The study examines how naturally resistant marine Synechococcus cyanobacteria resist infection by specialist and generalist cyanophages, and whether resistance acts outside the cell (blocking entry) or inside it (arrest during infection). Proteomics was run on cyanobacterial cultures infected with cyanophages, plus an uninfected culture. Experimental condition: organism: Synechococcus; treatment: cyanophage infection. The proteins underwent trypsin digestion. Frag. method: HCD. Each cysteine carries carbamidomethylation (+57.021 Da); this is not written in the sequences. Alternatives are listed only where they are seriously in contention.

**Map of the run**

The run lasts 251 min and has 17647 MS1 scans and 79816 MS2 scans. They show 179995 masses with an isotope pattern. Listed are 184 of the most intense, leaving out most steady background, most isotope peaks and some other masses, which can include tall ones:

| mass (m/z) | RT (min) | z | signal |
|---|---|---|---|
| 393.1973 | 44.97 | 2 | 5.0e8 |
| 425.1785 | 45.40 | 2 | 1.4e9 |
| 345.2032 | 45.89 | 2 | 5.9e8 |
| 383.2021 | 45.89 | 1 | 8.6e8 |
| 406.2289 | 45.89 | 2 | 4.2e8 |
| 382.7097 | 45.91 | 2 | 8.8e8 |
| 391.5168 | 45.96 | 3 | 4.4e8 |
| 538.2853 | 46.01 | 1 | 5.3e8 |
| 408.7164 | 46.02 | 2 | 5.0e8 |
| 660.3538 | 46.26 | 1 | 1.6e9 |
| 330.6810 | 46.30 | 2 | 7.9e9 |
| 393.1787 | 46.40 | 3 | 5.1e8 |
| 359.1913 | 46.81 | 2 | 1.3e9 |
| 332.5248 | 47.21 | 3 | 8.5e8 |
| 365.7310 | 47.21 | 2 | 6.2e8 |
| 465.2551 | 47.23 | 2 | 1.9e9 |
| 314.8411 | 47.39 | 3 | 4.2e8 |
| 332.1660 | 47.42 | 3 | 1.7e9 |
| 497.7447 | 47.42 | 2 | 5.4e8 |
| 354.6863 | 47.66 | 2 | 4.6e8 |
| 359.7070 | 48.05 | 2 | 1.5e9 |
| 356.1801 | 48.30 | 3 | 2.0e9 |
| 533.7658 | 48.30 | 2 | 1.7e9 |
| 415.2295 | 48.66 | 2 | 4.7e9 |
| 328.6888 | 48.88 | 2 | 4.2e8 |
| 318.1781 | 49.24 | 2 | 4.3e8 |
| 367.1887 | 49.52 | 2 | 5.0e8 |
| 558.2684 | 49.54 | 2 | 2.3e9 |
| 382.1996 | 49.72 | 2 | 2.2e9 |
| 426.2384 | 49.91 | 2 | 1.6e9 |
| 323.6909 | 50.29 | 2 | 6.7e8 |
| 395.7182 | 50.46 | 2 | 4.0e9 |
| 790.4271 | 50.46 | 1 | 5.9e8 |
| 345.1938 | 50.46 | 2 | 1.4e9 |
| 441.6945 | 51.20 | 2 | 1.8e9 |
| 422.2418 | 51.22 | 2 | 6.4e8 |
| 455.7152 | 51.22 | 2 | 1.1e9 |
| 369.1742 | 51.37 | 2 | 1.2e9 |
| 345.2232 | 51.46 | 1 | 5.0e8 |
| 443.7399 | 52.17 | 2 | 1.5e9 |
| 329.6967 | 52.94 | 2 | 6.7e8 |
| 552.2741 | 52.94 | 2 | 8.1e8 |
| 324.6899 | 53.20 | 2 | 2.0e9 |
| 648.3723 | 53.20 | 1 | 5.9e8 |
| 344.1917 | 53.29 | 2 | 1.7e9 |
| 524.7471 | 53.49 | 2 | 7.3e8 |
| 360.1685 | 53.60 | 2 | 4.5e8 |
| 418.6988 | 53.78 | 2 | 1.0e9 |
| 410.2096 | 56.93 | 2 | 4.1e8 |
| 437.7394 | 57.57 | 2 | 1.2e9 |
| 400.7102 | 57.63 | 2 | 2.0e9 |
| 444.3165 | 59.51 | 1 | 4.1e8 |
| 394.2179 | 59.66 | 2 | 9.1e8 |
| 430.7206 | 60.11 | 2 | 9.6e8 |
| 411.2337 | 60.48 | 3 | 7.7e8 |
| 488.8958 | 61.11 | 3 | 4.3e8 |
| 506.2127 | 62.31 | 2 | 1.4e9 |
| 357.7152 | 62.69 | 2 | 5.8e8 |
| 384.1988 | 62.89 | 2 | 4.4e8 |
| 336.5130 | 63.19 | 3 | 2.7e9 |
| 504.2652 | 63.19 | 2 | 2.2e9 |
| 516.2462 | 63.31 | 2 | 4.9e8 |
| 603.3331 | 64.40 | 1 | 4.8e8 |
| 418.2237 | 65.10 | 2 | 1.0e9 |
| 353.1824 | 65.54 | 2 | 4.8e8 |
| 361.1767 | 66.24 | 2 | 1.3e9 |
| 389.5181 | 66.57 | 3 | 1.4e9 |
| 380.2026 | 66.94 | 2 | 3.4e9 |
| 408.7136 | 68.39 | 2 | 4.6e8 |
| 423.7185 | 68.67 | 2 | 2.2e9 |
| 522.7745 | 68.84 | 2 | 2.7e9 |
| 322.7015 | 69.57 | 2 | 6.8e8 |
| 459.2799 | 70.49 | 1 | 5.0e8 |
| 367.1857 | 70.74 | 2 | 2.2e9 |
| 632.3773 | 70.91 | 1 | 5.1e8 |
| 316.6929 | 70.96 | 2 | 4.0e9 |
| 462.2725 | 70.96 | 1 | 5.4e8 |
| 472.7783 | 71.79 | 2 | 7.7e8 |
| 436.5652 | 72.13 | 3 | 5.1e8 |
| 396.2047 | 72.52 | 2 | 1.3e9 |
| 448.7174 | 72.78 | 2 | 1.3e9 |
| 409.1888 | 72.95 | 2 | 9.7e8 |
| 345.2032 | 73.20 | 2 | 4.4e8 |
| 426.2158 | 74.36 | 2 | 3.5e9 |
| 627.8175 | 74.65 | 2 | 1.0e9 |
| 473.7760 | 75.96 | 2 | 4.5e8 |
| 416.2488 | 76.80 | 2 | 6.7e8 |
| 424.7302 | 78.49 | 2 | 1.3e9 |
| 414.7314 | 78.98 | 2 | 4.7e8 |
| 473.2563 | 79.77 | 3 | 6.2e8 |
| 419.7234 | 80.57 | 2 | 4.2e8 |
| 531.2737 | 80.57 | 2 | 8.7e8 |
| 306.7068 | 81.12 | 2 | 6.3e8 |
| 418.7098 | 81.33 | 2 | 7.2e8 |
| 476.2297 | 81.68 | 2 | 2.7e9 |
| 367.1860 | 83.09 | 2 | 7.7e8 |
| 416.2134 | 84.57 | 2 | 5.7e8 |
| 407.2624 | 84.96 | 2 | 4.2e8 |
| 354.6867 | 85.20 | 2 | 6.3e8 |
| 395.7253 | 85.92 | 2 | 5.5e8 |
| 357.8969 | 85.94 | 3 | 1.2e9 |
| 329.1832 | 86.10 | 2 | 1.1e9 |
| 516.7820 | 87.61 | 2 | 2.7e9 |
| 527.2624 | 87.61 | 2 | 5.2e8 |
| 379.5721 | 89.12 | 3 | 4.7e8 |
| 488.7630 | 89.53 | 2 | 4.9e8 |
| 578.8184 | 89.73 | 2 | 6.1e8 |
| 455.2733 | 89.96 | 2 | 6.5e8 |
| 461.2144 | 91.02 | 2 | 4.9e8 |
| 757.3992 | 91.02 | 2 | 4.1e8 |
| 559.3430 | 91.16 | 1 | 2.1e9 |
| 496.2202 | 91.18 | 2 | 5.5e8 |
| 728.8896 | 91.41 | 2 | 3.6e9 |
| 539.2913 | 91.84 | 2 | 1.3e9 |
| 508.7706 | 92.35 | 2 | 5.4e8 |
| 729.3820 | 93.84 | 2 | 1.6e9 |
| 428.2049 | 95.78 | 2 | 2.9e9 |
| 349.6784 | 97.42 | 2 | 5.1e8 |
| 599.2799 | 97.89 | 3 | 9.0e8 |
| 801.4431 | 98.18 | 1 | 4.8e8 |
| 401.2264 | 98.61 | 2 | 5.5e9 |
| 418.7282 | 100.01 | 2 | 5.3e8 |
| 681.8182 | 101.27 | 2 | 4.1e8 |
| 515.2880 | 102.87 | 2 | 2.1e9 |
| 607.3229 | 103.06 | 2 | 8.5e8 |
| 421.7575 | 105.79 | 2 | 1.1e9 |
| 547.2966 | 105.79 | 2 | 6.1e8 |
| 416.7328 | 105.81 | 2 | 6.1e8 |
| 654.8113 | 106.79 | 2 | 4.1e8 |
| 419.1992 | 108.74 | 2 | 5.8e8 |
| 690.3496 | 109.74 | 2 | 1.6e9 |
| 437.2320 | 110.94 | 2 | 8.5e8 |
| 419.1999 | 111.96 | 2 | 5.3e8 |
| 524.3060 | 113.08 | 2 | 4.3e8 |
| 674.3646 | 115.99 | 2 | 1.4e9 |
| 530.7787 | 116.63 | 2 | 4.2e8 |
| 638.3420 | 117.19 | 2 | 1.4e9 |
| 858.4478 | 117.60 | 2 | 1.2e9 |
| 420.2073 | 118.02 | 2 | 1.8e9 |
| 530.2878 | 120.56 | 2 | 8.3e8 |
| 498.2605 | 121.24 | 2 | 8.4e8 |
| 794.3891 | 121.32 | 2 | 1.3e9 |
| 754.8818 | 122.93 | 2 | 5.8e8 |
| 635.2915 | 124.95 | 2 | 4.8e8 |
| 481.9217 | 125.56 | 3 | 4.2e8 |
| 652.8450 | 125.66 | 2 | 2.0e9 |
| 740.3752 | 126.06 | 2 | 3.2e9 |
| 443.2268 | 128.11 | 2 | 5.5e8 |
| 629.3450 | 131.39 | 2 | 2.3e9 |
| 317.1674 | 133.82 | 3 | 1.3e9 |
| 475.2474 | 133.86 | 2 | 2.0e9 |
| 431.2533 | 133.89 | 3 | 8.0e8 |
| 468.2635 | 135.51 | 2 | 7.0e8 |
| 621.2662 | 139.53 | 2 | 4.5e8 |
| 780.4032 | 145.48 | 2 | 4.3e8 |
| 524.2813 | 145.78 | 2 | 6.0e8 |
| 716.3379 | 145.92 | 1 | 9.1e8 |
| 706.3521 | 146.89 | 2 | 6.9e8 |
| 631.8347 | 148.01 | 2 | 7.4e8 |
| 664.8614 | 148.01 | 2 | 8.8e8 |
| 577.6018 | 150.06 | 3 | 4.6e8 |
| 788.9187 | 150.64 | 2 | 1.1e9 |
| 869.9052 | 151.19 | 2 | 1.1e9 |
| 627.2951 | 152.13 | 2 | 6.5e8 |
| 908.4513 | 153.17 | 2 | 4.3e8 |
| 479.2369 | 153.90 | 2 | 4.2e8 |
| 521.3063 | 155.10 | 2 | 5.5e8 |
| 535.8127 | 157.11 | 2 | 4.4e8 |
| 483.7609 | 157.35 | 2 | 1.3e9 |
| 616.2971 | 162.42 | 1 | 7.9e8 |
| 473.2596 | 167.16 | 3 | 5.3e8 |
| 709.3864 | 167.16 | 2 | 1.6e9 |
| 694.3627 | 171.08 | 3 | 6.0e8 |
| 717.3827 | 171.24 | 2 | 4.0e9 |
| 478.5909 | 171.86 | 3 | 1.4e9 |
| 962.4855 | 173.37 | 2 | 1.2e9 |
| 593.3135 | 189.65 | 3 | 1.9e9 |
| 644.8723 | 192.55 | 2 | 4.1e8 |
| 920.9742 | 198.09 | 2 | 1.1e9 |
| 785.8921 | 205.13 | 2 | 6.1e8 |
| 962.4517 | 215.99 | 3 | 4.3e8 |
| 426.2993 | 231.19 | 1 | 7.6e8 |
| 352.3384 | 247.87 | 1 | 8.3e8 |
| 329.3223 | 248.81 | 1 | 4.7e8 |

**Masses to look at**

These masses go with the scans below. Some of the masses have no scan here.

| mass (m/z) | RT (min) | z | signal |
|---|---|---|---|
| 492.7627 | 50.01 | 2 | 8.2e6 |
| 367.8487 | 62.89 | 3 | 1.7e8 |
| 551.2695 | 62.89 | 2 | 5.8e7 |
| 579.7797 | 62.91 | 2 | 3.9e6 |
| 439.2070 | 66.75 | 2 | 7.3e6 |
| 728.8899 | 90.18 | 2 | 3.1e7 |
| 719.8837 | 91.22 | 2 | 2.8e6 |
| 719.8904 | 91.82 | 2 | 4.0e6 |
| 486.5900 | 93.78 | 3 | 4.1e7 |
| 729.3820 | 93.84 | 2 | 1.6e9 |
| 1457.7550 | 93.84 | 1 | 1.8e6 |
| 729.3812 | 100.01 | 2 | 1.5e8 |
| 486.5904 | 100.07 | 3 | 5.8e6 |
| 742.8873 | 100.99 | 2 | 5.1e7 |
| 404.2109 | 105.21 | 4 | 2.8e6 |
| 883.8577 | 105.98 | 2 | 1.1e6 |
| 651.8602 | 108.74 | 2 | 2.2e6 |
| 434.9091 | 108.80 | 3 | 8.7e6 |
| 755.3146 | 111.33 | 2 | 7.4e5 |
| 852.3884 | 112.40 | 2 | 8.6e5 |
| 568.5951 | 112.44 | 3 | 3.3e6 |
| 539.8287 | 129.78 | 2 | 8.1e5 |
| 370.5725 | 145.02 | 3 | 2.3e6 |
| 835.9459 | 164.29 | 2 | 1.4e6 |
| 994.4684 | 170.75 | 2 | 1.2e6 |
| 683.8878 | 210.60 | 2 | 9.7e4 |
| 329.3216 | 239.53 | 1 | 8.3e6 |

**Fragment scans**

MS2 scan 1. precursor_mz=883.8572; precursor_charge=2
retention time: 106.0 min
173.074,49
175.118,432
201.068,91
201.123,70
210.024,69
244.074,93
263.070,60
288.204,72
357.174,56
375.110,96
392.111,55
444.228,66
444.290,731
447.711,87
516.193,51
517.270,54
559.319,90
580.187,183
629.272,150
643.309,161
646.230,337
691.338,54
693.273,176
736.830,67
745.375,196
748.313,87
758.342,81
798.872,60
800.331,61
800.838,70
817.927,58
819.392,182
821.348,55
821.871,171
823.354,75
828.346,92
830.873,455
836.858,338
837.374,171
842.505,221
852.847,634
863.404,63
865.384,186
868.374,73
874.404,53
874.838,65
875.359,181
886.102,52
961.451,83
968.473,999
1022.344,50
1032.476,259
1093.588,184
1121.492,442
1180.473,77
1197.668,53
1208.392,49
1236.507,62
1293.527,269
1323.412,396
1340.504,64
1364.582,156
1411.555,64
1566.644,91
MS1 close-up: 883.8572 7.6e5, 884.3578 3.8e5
Labelled peaks: nothing assigned
Possible sequences: none found

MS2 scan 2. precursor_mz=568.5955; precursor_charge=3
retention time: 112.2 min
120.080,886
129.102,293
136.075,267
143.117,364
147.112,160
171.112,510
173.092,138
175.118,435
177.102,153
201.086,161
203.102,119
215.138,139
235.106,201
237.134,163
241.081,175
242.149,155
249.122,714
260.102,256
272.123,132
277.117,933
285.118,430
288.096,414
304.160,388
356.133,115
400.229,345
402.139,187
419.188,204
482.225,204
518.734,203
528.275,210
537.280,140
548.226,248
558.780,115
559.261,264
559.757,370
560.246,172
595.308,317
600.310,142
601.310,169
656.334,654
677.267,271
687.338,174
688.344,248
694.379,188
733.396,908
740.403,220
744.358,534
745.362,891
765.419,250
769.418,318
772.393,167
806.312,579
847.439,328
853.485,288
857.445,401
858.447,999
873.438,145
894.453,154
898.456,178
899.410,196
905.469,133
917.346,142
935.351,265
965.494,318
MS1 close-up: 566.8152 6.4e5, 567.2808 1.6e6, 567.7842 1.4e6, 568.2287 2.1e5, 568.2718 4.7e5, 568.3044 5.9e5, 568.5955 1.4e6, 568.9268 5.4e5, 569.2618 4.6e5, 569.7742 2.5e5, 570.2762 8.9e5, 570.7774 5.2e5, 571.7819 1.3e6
Labelled peaks:
y1 +R	175.118
y2 +E	304.160
y3 +D	419.188
y4 +E	548.226
y5 +E	677.267
y6 +E	806.312
y7 +E	935.351
b4	528.275
b5 +Q	656.334
b6 +L	769.418
b7 +E	898.456
y7-H2O	917.346
Possible sequences:
  ERLEQLEEEEDER: firm
Probably co-isolated: FELGSAEPQR [z=2] - b2 277.117, y3 400.229, y5 600.310, y6 687.338, y7 744.358, y8 857.445

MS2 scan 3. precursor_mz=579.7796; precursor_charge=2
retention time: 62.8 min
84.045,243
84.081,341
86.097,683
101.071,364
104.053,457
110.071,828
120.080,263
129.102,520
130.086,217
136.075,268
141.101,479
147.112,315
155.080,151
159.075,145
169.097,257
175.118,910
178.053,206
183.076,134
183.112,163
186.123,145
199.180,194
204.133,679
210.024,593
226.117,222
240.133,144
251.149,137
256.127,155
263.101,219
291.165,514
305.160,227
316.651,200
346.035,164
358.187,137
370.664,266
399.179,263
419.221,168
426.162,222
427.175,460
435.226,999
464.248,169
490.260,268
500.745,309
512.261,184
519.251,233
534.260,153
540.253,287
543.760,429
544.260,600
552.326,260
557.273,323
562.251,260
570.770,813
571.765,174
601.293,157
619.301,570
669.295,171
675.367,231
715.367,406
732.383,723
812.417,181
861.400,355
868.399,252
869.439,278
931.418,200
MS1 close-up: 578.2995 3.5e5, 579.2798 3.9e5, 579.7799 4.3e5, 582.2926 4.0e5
Labelled peaks: nothing assigned
Possible sequences: no peptide assigned

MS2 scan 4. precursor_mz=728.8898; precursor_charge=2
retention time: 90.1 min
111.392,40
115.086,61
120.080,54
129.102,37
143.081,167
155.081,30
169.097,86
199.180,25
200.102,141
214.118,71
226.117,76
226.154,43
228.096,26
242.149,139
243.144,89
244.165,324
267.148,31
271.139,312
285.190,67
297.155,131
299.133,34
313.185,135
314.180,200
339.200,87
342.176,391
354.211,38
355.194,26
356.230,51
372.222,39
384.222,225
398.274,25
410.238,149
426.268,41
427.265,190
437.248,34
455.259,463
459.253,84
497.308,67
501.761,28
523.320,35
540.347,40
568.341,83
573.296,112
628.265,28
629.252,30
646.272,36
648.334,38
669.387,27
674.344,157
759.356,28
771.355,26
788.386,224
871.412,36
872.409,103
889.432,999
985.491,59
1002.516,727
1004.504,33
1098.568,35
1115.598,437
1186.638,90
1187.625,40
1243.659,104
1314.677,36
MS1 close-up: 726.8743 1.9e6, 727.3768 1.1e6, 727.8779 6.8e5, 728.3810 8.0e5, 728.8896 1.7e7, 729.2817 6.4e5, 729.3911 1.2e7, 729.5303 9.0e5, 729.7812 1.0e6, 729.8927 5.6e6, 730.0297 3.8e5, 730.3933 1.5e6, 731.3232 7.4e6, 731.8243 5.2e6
Labelled peaks:
y2 +PK	244.165
y3 +Q	372.222
y4 +S	459.253
y5 +N	573.296
y6 +T	674.344
y7 +N	788.386
y8 +T	889.432
y9 +I	1002.516
y9^2	501.761
y10 +L	1115.598
y11 +A	1186.638
y12 +G	1243.659
b2 +AA	143.081
b3 +A	214.118
b4 +G	271.139
b5 +A	342.176
b6 +L	455.259
b7 +I	568.341
b8 +T	669.387
y1-H2O	129.102
y2-H2O	226.154
y3-H2O	354.211
y3-NH3	355.194
y7-NH3	771.355
y8-NH3	872.409
y9-NH3	985.491
y10-NH3	1098.568
b6-H2O	437.248
a2	115.086
a4	243.144
a5	314.180
a6	427.265
a7	540.347
int. AAG	200.102
int. QP	226.117
int. GAL	242.149
int. AGAL	313.185
Possible sequences:
  AAAGALITNTNSQPK: firm

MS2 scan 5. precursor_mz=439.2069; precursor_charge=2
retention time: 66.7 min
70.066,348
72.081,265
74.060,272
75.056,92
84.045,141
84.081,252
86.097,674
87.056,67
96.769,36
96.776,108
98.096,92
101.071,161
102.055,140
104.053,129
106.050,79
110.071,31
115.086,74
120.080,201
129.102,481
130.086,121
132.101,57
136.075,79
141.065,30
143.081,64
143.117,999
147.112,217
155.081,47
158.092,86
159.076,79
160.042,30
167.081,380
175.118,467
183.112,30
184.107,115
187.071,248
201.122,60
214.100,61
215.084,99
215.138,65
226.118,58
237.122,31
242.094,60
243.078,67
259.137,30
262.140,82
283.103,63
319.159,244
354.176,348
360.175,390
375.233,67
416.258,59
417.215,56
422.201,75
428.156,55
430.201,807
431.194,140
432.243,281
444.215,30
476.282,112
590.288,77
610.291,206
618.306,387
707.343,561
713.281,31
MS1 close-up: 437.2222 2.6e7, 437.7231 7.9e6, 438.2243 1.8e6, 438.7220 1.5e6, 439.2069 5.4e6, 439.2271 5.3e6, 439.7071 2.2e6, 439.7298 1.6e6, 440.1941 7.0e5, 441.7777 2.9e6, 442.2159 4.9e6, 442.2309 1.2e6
Labelled peaks:
y1 +K	147.112
y2 +D	262.140
y3 +G	319.159
y4 +L	432.243
y6 +GE	618.306
y1-H2O	129.102
y1-NH3	130.086
b2-H2O	242.094
b2-NH3	243.078
b4-H2O	428.156
a1	101.071
p-H2O^2	430.201
int. MGEL	431.194
immonium E-H2O	84.045
immonium K-NH3	84.081
immonium L/I	86.097
immonium E	102.055
immonium M	104.053
Possible sequences:
  QMGELGDK: firm

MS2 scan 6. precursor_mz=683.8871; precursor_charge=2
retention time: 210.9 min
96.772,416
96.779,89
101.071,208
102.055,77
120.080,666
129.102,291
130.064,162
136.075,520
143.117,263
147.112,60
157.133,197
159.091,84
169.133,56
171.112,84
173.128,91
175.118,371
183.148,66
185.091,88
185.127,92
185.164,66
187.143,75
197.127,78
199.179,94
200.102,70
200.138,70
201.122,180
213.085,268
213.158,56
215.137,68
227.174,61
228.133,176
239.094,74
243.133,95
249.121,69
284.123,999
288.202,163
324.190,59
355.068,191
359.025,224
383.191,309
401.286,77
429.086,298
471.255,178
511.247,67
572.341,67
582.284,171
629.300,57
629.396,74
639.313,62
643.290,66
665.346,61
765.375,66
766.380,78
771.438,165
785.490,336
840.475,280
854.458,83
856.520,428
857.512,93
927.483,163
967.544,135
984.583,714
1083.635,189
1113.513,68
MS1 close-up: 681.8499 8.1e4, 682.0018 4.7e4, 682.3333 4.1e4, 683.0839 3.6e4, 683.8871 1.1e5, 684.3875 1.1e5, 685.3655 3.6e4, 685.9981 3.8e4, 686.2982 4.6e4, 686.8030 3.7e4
Labelled peaks:
y1 +R	175.118
y2 +L	288.202
y3 +L	401.286
y5 +LD	629.396
y7 +GV	785.490
y8 +A	856.520
y9 +Q	984.583
y10 +V	1083.635
b2 +DP	213.085
b3 +A	284.123
b4 +V	383.191
b5 +Q	511.247
b6 +A	582.284
b7 +G	639.313
y9-NH3	967.544
a2	185.091
int. AGV	228.133
immonium Q	101.071
Possible sequences:
  DPAVQAGVLDLLR: firm

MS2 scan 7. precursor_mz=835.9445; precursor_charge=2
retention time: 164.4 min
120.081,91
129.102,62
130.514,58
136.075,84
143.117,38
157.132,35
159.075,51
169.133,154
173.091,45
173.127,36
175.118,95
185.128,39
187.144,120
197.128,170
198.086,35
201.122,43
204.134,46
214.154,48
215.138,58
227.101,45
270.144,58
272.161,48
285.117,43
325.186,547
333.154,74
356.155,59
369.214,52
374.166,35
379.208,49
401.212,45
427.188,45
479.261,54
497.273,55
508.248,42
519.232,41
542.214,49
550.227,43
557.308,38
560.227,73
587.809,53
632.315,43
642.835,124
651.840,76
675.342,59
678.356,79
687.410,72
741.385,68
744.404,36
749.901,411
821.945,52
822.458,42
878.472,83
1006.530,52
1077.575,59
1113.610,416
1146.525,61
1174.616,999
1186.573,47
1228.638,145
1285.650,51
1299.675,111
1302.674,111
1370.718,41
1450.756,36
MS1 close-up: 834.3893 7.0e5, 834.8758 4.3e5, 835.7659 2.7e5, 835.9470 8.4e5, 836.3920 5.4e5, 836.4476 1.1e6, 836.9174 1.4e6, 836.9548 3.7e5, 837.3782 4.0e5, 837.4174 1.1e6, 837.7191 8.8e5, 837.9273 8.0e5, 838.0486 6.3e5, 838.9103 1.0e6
Labelled peaks:
y1 +R	175.118
y3 +GF	379.208
y4 +E	508.248
y6 +GI	678.356
y8 +SL	878.472
y9 +Q	1006.530
y10 +A	1077.575
y11 +P	1174.616
y11^2	587.809
y12 +Q	1302.674
y12^2	651.840
y14^2 +PV	749.901
b2 +TA	173.091
b3 +P	270.144
b4 +V	369.214
b5 +Q	497.273
y12-NH3	1285.650
y12-H2O^2	642.835
y14-NH3^2	741.385
b5-H2O	479.261
int. PV-CO	169.133
int. SL-CO	173.127
int. PV	197.128
int. SL	201.122
int. PVQ	325.186
immonium F	120.081
Possible sequences:
  TAPVQPAQSLGIEGFR: firm

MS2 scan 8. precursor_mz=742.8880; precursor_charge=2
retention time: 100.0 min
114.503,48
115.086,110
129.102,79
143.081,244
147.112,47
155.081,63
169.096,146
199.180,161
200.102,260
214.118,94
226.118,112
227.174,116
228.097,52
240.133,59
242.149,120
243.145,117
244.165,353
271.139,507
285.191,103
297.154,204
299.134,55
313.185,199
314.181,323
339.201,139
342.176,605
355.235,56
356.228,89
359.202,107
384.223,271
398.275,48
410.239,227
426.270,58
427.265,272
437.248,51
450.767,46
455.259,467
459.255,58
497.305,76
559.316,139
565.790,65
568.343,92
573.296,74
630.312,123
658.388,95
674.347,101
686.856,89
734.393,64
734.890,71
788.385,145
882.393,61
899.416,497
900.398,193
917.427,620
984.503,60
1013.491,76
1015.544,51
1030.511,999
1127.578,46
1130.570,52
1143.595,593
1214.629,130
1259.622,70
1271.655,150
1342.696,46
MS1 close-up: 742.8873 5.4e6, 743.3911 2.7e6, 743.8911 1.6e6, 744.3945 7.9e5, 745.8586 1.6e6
Relative to scan 4, this peptide measures about 28.00 Da heavier. Recurring here: scan 4's b5, b6, b7, y2, y4, y5, y6 and y7. Shifted by that mass: scan 4's y8 to 917.427, y9 to 1030.511, y10 to 1143.595, y11 to 1214.629, y12 to 1271.655.
Labelled peaks:
y1 +K	147.112
y2 +P	244.165
y4 +SQ	459.255
y5 +N	573.296
y6 +T	674.347
y7 +N	788.385
y8 +T(fo)	917.427
y9 +I	1030.511
y10 +L	1143.595
y11 +A	1214.629
y12 +G	1271.655
y13 +A	1342.696
b2 +AA	143.081
b3 +A	214.118
b4 +G	271.139
b5 +A	342.176
b6 +L	455.259
b7 +I	568.343
y1-H2O	129.102
y8-H2O	899.416
y8-NH3	900.398
y9-NH3	1013.491
b6-H2O	437.248
a2	115.086
a4	243.145
a5	314.181
a6	427.265
int. LI-CO	199.180
int. AAG	200.102
int. QP	226.118
int. LI	227.174
int. GAL	242.149
int. AGAL	313.185
int. GALI	355.235
Possible sequences:
  AAAGALIT(fo)NTNSQPK: good

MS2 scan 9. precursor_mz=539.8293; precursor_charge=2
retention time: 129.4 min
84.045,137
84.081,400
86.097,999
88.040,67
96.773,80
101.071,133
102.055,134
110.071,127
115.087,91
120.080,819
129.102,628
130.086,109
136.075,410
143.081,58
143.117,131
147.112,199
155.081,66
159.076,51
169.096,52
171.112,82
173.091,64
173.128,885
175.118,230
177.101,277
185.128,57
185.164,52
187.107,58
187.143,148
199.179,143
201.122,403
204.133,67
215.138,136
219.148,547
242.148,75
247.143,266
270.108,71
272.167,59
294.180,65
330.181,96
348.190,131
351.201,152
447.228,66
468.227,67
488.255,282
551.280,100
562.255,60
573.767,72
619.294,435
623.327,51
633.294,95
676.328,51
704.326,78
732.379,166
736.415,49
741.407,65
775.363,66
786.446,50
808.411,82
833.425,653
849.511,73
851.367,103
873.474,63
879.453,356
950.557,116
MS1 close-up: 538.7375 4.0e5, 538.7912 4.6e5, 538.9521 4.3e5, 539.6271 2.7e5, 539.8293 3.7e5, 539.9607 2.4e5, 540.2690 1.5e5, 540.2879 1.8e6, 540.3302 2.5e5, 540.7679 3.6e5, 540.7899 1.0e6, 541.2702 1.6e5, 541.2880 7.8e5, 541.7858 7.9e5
Labelled peaks:
y1 +K	147.112
y6	736.415
y7 +I	849.511
y8 +T	950.557
y1-H2O	129.102
y1-NH3	130.086
y2-NH3	201.122
immonium E-H2O	84.045
immonium K-NH3	84.081
immonium L/I	86.097
immonium E	102.055
immonium Y	136.075
Possible sequences:
  KTILEIYAK: firm
Probably co-isolated: FVTLMGQGAR [z=2] - y1 175.118, b2 247.143, b3 348.190, y5 488.255, y6 619.294, y7 732.379, y8 833.425

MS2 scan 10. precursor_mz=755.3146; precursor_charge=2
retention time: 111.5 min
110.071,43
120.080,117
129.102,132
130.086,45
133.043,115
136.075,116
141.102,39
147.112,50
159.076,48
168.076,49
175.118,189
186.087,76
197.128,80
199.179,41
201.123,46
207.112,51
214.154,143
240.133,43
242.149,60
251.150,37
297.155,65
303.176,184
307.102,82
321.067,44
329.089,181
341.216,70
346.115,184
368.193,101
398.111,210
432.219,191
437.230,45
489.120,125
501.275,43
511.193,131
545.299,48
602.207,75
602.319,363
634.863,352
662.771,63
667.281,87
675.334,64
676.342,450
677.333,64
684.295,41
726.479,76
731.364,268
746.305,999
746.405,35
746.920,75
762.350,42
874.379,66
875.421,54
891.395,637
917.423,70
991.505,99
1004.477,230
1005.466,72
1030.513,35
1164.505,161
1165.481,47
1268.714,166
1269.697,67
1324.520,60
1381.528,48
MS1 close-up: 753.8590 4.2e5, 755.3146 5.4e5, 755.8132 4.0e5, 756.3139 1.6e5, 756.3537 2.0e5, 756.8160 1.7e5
Labelled peaks:
y1 +R	175.118
y2 +Q	303.176
y3 +E	432.219
y4 +L	545.299
y5 +G	602.319
y6 +E	731.364
y7 +C	891.395
y8 +L	1004.477
y9 +C	1164.505
y10 +C	1324.520
y10^2	662.771
b2 +QG	186.087
b3 +C	346.115
y7-NH3	874.379
b2-H2O	168.076
b3-NH3	329.089
b4-NH3	489.120
b5-NH3	602.207
p-H2O^2	746.305
int. CC	321.067
immonium C(cam)	133.043
Possible sequences:
  QGCCLCEGLEQR: firm

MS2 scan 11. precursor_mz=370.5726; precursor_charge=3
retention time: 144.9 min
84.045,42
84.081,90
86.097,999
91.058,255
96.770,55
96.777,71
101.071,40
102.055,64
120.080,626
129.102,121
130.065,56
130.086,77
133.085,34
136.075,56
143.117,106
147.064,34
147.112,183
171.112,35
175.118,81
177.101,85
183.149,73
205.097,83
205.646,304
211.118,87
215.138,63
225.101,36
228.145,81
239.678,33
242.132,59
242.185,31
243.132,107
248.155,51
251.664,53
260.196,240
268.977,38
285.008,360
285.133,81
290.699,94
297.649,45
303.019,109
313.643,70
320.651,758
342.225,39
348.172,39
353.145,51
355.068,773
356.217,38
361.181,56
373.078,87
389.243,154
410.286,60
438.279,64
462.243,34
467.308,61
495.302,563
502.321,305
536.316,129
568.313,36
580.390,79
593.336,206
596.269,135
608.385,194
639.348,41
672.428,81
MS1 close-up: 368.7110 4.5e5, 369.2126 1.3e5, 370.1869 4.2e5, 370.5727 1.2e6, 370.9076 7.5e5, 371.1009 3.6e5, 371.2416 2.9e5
Labelled peaks:
y1 +K	147.112
y2 +L	260.196
y4 +LE	502.321
y4^2	251.664
y6 +GL	672.428
b2 +AR	228.145
b4 +PI	438.279
b5 +G	495.302
b5^2	248.155
b6 +L	608.385
y1-H2O	129.102
y1-NH3	130.086
y2-H2O	242.185
b2-NH3	211.118
a4	410.286
a5	467.308
a6	580.390
int. LLE	356.217
immonium E-H2O	84.045
immonium K-NH3	84.081
immonium L/I	86.097
immonium E	102.055
Possible sequences:
  ARPIGLLELK: firm

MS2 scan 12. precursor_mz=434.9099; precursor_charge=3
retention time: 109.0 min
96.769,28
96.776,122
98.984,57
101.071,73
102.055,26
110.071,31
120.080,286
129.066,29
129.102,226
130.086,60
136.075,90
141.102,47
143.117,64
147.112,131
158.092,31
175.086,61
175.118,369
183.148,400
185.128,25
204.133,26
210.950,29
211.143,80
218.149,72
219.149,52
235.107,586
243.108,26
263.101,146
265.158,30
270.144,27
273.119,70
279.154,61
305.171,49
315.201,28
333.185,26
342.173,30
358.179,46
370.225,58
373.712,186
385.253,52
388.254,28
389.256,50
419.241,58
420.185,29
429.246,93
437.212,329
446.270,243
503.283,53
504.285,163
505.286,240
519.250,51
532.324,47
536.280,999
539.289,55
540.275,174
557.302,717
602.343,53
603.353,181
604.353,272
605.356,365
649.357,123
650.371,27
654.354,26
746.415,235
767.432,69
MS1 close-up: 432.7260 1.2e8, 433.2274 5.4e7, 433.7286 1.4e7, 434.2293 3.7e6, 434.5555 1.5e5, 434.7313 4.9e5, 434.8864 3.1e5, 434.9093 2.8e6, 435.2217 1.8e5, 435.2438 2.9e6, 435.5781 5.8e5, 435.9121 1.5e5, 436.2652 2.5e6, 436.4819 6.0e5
Labelled peaks:
y1 +R	175.118
y3 +FD	437.212
y4 +V	536.280
y5 +I	649.357
y6 +P	746.415
y6^2	373.712
b3 +KSV	315.201
b5 +GG	429.246
b6 +Q	557.302
b6^2	279.154
b7 +P	654.354
b8 +I	767.432
y1-NH3	158.092
y2-NH3	273.119
y3-NH3	420.185
y4-NH3	519.250
b6-H2O	539.289
b6-NH3	540.275
int. PI-CO	183.148
int. PI	211.143
int. FD-CO	235.107
int. GGQ	243.108
int. FD	263.101
int. VGGQ	342.173
immonium Q	101.071
immonium F	120.080
Possible sequences:
  KSVGGQPIVFDR: firm

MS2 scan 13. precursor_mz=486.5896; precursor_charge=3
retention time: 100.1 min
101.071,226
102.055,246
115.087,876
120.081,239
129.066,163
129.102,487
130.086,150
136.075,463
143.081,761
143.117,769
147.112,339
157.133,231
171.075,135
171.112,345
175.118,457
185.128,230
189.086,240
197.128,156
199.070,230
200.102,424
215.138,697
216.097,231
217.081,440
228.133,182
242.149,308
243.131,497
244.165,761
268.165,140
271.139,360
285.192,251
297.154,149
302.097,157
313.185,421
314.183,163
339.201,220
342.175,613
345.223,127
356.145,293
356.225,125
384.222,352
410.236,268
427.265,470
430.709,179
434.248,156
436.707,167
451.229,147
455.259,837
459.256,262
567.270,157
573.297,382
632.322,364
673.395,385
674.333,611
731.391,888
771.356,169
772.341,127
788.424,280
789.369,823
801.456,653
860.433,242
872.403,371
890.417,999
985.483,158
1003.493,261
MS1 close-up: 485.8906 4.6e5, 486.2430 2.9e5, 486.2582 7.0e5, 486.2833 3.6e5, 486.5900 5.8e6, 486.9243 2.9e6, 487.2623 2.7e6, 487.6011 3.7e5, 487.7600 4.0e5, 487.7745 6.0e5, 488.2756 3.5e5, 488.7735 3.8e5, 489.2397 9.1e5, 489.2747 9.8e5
Compared with scan 4, the neutral mass is about 0.98 Da heavier. Recurring here: that scan's b2, b4, b5, b6, y2, y4 and y5. Shifted by that mass: that scan's y7 to 789.369, y8 to 890.417, y9 to 1003.493.
Labelled peaks:
y1 +K	147.112
y2 +P	244.165
y4 +SQ	459.256
y5 +N	573.297
y7 +N(deam)T	789.369
y8 +T	890.417
y9 +I	1003.493
b2 +AA	143.081
b4 +AG	271.139
b5 +A	342.175
b6 +L	455.259
y1-H2O	129.102
y1-NH3	130.086
y7-H2O	771.356
y7-NH3	772.341
y8-H2O	872.403
y8-H2O^2	436.707
y9-H2O	985.483
a2	115.087
a5	314.183
a6	427.265
int. AAG	200.102
int. GAL	242.149
int. AGAL	313.185
immonium Q	101.071
Possible sequences:
  AAAGALITN(deam)TNSQPK: firm

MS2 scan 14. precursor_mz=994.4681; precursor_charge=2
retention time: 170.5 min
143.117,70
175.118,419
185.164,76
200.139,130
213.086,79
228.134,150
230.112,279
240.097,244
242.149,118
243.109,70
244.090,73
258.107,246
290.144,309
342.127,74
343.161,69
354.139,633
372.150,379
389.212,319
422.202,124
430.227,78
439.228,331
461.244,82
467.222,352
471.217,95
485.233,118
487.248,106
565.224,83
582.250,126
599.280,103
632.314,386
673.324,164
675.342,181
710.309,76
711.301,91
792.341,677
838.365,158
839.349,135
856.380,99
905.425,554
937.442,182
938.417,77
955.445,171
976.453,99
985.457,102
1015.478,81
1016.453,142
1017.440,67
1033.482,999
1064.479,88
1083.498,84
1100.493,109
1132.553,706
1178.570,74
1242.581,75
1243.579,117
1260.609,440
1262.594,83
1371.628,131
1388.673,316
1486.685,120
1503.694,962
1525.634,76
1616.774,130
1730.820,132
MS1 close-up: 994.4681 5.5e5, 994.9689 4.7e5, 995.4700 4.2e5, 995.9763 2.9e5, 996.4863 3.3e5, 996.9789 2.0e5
Labelled peaks:
y1 +R	175.118
y2 +D	290.144
y3 +V	389.212
y5 +GW	632.314
y6 +C	792.341
y7 +L	905.425
y8 +Q	1033.482
y9 +V	1132.553
y10 +Q	1260.609
y11 +Q	1388.673
y12 +D	1503.694
y13 +I	1616.774
y14 +N	1730.820
b2 +EQ	258.107
b3 +N	372.150
b4 +I	485.233
b7 +DQQ	856.380
b8 +V	955.445
b9 +Q	1083.498
y8-H2O	1015.478
y8-NH3	1016.453
y10-NH3	1243.579
y11-NH3	1371.628
b2-H2O	240.097
b3-H2O	354.139
b4-H2O	467.222
b5-H2O	582.250
b6-H2O	710.309
b7-H2O	838.365
b7-NH3	839.349
b8-NH3	938.417
b10-H2O	1178.570
a2	230.112
p-H2O^2	985.457
int. NI-CO	200.139
int. NI	228.134
int. QL	242.149
int. QN	243.109
int. DQ	244.090
int. NID	343.161
int. QNID	471.217
Possible sequences:
  EQNIDQQVQLCGWVDR: firm

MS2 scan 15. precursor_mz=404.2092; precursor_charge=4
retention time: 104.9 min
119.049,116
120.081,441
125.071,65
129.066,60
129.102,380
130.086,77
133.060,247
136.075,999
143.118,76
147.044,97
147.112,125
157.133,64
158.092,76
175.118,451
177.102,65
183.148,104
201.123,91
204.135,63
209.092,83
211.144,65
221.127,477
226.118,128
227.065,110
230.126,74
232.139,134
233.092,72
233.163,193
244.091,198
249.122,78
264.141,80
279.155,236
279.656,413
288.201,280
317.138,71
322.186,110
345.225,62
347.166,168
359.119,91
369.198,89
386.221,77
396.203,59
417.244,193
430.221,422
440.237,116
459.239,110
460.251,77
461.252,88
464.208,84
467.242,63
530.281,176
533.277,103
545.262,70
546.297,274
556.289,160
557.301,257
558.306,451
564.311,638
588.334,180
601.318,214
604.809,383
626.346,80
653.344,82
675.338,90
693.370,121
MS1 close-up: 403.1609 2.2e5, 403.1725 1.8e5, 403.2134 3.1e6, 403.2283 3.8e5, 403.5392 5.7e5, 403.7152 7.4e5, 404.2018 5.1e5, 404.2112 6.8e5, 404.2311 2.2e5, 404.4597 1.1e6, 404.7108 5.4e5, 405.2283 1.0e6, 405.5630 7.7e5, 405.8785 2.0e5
Labelled peaks:
y1 +R	175.118
y2 +F	322.186
y3^2 +H	230.126
y4 +A	530.281
y5 +A	601.318
y10^2	556.289
y11^2 +P	604.809
y1-NH3	158.092
immonium F	120.081
immonium Y	136.075
Possible sequences:
  YNKPPQDGLAAHFR: firm

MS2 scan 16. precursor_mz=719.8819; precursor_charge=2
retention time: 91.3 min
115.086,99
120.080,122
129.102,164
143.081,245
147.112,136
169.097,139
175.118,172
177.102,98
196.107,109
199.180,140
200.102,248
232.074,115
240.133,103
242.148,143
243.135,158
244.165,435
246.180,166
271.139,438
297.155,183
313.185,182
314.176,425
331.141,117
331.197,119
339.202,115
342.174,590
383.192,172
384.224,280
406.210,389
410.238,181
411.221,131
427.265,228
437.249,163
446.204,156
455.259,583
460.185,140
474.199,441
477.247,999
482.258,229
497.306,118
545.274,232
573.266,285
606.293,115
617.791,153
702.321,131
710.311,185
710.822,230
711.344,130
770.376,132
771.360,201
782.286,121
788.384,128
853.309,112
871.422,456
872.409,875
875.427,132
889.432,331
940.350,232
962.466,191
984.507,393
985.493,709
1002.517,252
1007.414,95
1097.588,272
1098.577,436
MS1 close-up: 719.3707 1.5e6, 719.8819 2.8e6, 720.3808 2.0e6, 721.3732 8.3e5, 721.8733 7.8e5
Against scan 4, this peptide measures about 18.02 Da lighter. Recurring here: that scan's b2, b4, b5, b6, y2 and y7. Moved by the same mass: scan 4's y8 to 871.422, y9 to 984.507, y10 to 1097.588.
Labelled peaks:
y1 +K	147.112
y2 +P	244.165
y7	788.384
y8 +T(-h2o)	871.422
y9 +I	984.507
y10 +L	1097.588
b2 +AA	143.081
b4 +AG	271.139
b5 +A	342.174
b6 +L	455.259
y1-H2O	129.102
y7-H2O	770.376
y7-NH3	771.360
b3-H2O	196.107
b6-H2O	437.249
a2	115.086
a6	427.265
int. AAG	200.102
int. GAL	242.148
int. AGAL	313.185
Possible sequences:
  AAAGALIT(-h2o)NTNSQPK: fair
  AAAGALITNT(-h2o)NSQPK: speculative
  AAAGALITNTNS(-h2o)QPK: speculative
These differ only in where the modification sits.

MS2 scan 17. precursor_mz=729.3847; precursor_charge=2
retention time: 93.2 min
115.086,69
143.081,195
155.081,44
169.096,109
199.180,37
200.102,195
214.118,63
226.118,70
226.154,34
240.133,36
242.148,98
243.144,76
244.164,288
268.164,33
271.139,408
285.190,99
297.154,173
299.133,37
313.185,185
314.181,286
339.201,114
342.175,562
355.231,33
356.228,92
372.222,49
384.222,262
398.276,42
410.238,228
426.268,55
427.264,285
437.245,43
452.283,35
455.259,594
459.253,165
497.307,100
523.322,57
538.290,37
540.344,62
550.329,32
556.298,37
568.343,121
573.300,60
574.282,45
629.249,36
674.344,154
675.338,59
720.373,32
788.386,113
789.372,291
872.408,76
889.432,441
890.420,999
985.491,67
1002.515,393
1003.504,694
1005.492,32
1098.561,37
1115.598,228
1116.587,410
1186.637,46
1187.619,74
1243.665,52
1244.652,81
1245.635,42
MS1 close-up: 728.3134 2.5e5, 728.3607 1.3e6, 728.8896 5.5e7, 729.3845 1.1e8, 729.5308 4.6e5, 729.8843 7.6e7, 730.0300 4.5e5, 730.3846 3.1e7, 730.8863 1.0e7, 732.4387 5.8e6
Same neutral mass as scan 13, at another charge, but 7 min earlier. Recurring here: scan 13's b5, b6, y2, y4, y5, y7, y8 and y9.
Labelled peaks:
y2 +PK	244.164
y3 +Q	372.222
y4 +S	459.253
y5 +N	573.300
y6 +T	674.344
y7 +N(deam)	789.372
y8 +T	890.420
y9 +I	1003.504
y10 +L	1116.587
y11 +A	1187.619
y12 +G	1244.652
b2 +AA	143.081
b3 +A	214.118
b4 +G	271.139
b5 +A	342.175
b6 +L	455.259
b7 +I	568.343
y2-H2O	226.154
y8-H2O	872.408
y9-H2O	985.491
b6-H2O	437.245
b7-H2O	550.329
a2	115.086
a4	243.144
a5	314.181
a6	427.264
a7	540.344
p-H2O^2	720.373
int. AAG	200.102
int. QP	226.118
int. GAL	242.148
int. AGAL	313.185
int. GALI	355.231
Possible sequences:
  AAAGALITN(deam)TNSQPK: good
  AAAGALITNTN(deam)SQPK: speculative
These differ only in where the modification sits.

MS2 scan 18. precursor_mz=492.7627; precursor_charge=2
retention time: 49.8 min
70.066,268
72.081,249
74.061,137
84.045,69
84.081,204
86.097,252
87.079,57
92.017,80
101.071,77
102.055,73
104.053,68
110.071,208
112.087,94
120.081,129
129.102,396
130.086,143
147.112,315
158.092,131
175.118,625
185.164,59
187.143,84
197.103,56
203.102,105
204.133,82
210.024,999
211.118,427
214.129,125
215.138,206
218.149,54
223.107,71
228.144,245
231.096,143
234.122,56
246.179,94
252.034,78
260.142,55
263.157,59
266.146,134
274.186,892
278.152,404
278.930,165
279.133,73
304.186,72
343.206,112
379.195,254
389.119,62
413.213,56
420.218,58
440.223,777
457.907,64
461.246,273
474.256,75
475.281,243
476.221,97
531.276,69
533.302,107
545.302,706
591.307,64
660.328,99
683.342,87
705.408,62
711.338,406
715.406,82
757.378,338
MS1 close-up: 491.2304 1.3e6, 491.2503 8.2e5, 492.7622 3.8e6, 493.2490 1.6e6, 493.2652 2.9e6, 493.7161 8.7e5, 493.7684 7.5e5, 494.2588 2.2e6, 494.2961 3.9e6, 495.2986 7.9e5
Labelled peaks:
y1 +R	175.118
y2 +V	274.186
y5 +AAE	545.302
y6 +N(deam)	660.328
y7 +P	757.378
y7^2	379.195
b2 +AR	228.144
b4 +PN(deam)	440.223
b7 +AAE	711.338
y1-NH3	158.092
b2-NH3	211.118
a7	683.342
immonium P	70.066
immonium V	72.081
immonium E-H2O	84.045
immonium E	102.055
immonium R-NH3	112.087
Possible sequences:
  ARPN(deam)AAEVR: firm

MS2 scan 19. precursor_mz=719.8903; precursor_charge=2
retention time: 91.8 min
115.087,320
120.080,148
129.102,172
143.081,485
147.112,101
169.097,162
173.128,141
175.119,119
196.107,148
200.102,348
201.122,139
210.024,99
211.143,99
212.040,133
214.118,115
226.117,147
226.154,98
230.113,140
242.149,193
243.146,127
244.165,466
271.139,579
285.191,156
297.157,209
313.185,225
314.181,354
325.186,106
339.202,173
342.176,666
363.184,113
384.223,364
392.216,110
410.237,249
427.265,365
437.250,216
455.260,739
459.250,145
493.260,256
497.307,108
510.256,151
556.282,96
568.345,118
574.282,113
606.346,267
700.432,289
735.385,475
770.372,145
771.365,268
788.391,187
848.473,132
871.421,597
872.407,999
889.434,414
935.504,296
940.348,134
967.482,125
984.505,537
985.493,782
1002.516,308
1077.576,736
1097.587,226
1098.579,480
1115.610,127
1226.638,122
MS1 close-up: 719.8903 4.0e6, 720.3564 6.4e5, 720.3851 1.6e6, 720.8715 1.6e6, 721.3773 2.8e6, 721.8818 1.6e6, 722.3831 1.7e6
Compared with scan 4, this peptide measures about 18.00 Da lighter. Recurring here: that scan's b3, b4, b5, b6, b7, y2, y4 and y7. Moved by the same mass: scan 4's y8 to 871.421, y9 to 984.505, y10 to 1097.587.
Labelled peaks:
y1 +K	147.112
y2 +P	244.165
y4 +SQ	459.250
y7 +NTN	788.391
y8 +T(-h2o)	871.421
y9 +I	984.505
y10 +L	1097.587
b2 +AA	143.081
b3 +A	214.118
b4 +G	271.139
b5 +A	342.176
b6 +L	455.260
b7 +I	568.345
y1-H2O	129.102
y2-H2O	226.154
y7-H2O	770.372
y7-NH3	771.365
y9-NH3	967.482
b3-H2O	196.107
b6-H2O	437.250
a2	115.087
a4	243.146
a5	314.181
a6	427.265
int. AAG	200.102
int. GAL	242.149
int. AGAL	313.185
Possible sequences:
  AAAGALIT(-h2o)NTNSQPK: fair
  AAAGALITNT(-h2o)NSQPK: speculative
These differ only in where the modification sits.

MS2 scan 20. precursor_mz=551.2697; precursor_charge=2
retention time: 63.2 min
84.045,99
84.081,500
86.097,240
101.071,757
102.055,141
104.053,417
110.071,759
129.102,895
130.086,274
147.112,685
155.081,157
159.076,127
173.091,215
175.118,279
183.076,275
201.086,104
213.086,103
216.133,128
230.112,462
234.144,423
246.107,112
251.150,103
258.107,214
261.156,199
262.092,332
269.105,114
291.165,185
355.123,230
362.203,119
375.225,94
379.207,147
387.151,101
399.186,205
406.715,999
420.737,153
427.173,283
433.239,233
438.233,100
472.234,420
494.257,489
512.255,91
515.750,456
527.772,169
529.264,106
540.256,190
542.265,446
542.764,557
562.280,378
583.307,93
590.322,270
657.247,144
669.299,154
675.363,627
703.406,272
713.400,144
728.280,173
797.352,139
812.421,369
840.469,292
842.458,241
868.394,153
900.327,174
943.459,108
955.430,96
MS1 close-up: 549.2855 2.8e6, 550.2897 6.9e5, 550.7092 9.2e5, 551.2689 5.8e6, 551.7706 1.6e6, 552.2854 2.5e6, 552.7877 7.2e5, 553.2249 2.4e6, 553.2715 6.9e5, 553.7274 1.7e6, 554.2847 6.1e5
Labelled peaks:
y1 +K	147.112
y2 +S	234.144
y4 +GA	362.203
y5 +A	433.239
y6 +E	562.280
y7 +L	675.363
y8 +H	812.421
y8^2	406.715
y9 +M	943.459
y9^2	472.234
y10^2 +S	515.750
b2 +AS	159.076
b4 +MH	427.173
b5 +L	540.256
b6 +E	669.299
b8 +AG	797.352
b8^2	399.186
b9 +A	868.394
b10 +S	955.430
y1-H2O	129.102
y1-NH3	130.086
y2-H2O	216.133
p-H2O^2	542.265
int. EA-CO	173.091
int. EA-H2O	183.076
int. EA	201.086
int. HL	251.150
int. EAG	258.107
int. MH	269.105
immonium E-H2O	84.045
immonium K-NH3	84.081
immonium L/I	86.097
immonium E	102.055
immonium M	104.053
immonium H	110.071
p-H2O^2 isotope	542.764
Possible sequences:
  ASMHLEAGASK: firm

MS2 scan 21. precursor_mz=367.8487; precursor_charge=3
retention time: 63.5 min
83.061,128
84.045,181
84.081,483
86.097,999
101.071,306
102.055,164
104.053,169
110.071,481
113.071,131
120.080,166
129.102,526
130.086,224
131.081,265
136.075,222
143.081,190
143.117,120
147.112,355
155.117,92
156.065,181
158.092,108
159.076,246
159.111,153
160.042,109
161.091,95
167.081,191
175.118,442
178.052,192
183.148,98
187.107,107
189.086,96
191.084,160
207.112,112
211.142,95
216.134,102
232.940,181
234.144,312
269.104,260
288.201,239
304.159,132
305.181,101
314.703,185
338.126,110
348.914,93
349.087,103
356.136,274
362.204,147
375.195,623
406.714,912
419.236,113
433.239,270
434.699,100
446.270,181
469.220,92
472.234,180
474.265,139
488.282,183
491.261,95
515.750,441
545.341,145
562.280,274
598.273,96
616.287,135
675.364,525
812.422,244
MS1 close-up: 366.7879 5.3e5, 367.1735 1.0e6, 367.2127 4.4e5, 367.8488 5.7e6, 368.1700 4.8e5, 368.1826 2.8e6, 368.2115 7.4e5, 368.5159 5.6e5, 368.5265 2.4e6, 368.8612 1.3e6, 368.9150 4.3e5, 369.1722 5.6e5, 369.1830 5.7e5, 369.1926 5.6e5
The same neutral mass as scan 20, at another charge and at about the same time. Recurring here: that scan's y4, y5, y6, y7, y8, y8^2, y9^2 and y10^2.
Labelled peaks:
y1 +K	147.112
y2 +S	234.144
y3 +A	305.181
y4 +G	362.204
y5 +A	433.239
y6 +E	562.280
y7 +L	675.364
y8 +H	812.422
y8^2	406.714
y9^2 +M	472.234
y10^2 +S	515.750
b2 +AS	159.076
b9^2	434.699
y1-H2O	129.102
y1-NH3	130.086
y2-H2O	216.134
a2	131.081
int. MH	269.104
int. SMH-H2O	338.126
int. SMH	356.136
int. SMHL	469.220
immonium E-H2O	84.045
immonium K-NH3	84.081
immonium L/I	86.097
immonium E	102.055
immonium M	104.053
immonium H	110.071
Possible sequences:
  ASMHLEAGASK: firm

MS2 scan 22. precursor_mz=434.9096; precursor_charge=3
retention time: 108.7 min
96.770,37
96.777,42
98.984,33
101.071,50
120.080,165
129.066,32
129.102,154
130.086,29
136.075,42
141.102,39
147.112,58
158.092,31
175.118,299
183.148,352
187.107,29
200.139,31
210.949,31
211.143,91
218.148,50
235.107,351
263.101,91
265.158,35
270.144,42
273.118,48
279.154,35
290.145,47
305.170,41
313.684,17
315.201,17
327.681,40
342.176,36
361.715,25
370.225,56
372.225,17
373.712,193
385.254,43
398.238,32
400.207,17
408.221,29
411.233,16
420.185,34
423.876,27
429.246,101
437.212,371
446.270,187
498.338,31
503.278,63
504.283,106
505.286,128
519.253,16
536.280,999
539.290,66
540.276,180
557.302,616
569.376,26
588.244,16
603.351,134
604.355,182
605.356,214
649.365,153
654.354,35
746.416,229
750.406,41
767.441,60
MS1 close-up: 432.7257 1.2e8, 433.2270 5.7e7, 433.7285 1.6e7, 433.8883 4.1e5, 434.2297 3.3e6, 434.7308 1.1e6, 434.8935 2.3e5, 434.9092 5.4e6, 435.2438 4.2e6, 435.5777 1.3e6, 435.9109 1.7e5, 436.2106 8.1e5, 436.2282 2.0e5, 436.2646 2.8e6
Same precursor as scan 12 and at about the same time. The peaks in common include scan 12's b7, b8, y1, y3, y4, y5, y6 and y6^2.
Labelled peaks:
y1 +R	175.118
y2 +D	290.145
y3 +F	437.212
y4 +V	536.280
y5 +I	649.365
y6 +P	746.416
y6^2	373.712
b3 +KSV	315.201
b4 +G	372.225
b5 +G	429.246
b6 +Q	557.302
b6^2	279.154
b7 +P	654.354
b7^2	327.681
b8 +I	767.441
y1-NH3	158.092
y2-NH3	273.118
y3-NH3	420.185
y4-NH3	519.253
b5-H2O	411.233
b6-H2O	539.290
b6-NH3	540.276
b8-NH3	750.406
int. PI-CO	183.148
int. SV	187.107
int. PI	211.143
int. FD-CO	235.107
int. FD	263.101
int. VGGQ	342.176
immonium Q	101.071
immonium F	120.080
Possible sequences:
  KSVGGQPIVFDR: firm

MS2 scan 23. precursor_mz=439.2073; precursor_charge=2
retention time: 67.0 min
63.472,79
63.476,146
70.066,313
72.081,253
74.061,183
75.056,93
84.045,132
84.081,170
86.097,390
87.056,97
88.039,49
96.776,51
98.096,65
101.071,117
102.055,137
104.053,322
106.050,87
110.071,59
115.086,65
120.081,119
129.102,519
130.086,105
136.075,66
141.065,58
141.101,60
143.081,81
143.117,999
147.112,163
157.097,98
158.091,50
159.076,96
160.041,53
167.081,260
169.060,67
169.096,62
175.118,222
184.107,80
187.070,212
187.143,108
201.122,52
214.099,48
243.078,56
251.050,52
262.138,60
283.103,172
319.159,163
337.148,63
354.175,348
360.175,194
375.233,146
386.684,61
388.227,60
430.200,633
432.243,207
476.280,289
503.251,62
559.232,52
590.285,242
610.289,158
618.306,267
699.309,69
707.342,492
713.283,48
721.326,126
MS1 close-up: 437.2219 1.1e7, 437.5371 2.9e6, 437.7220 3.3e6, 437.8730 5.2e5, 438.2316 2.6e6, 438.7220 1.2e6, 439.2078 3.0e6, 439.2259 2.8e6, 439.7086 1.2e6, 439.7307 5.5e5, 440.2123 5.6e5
Same precursor as scan 5 and at about the same time. Recurring here: that scan's y1, y2, y3, y4 and y6.
Labelled peaks:
y1 +K	147.112
y2 +D	262.138
y3 +G	319.159
y4 +L	432.243
y6 +GE	618.306
y1-H2O	129.102
y1-NH3	130.086
b2-NH3	243.078
b7-H2O	713.283
a1	101.071
p-H2O^2	430.200
immonium E-H2O	84.045
immonium K-NH3	84.081
immonium L/I	86.097
immonium D	88.039
immonium E	102.055
immonium M	104.053
Possible sequences:
  QMGELGDK: firm

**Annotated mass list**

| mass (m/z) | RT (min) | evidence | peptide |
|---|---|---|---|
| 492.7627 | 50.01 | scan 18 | ARPN(deam)AAEVR |
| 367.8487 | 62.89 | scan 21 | ASMHLEAGASK |
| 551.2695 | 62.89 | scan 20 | ASMHLEAGASK |
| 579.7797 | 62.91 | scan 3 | unknown |
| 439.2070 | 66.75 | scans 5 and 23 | QMGELGDK |
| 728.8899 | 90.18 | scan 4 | AAAGALITNTNSQPK |
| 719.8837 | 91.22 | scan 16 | AAAGALIT(-h2o)NTNSQPK (site uncertain) |
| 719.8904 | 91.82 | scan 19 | AAAGALIT(-h2o)NTNSQPK (site uncertain) |
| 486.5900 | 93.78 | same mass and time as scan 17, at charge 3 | AAAGALITN(deam)TNSQPK (site uncertain) |
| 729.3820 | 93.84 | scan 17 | AAAGALITN(deam)TNSQPK (site uncertain) |
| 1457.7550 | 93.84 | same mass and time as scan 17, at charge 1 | AAAGALITN(deam)TNSQPK (site uncertain) |
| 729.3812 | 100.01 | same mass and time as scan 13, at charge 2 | AAAGALITN(deam)TNSQPK |
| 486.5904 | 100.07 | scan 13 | AAAGALITN(deam)TNSQPK |
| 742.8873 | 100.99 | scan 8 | AAAGALIT(fo)NTNSQPK |
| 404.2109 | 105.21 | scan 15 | YNKPPQDGLAAHFR |
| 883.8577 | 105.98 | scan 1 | unknown |
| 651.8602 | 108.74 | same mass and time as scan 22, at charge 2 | KSVGGQPIVFDR |
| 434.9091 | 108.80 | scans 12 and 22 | KSVGGQPIVFDR |
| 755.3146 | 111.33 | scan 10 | QGCCLCEGLEQR |
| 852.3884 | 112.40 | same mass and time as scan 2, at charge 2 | ERLEQLEEEEDER |
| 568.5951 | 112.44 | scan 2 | ERLEQLEEEEDER |
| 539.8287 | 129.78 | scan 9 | KTILEIYAK |
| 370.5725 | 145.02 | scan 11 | ARPIGLLELK |
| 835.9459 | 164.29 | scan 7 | TAPVQPAQSLGIEGFR |
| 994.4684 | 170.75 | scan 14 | EQNIDQQVQLCGWVDR |
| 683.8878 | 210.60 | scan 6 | DPAVQAGVLDLLR |
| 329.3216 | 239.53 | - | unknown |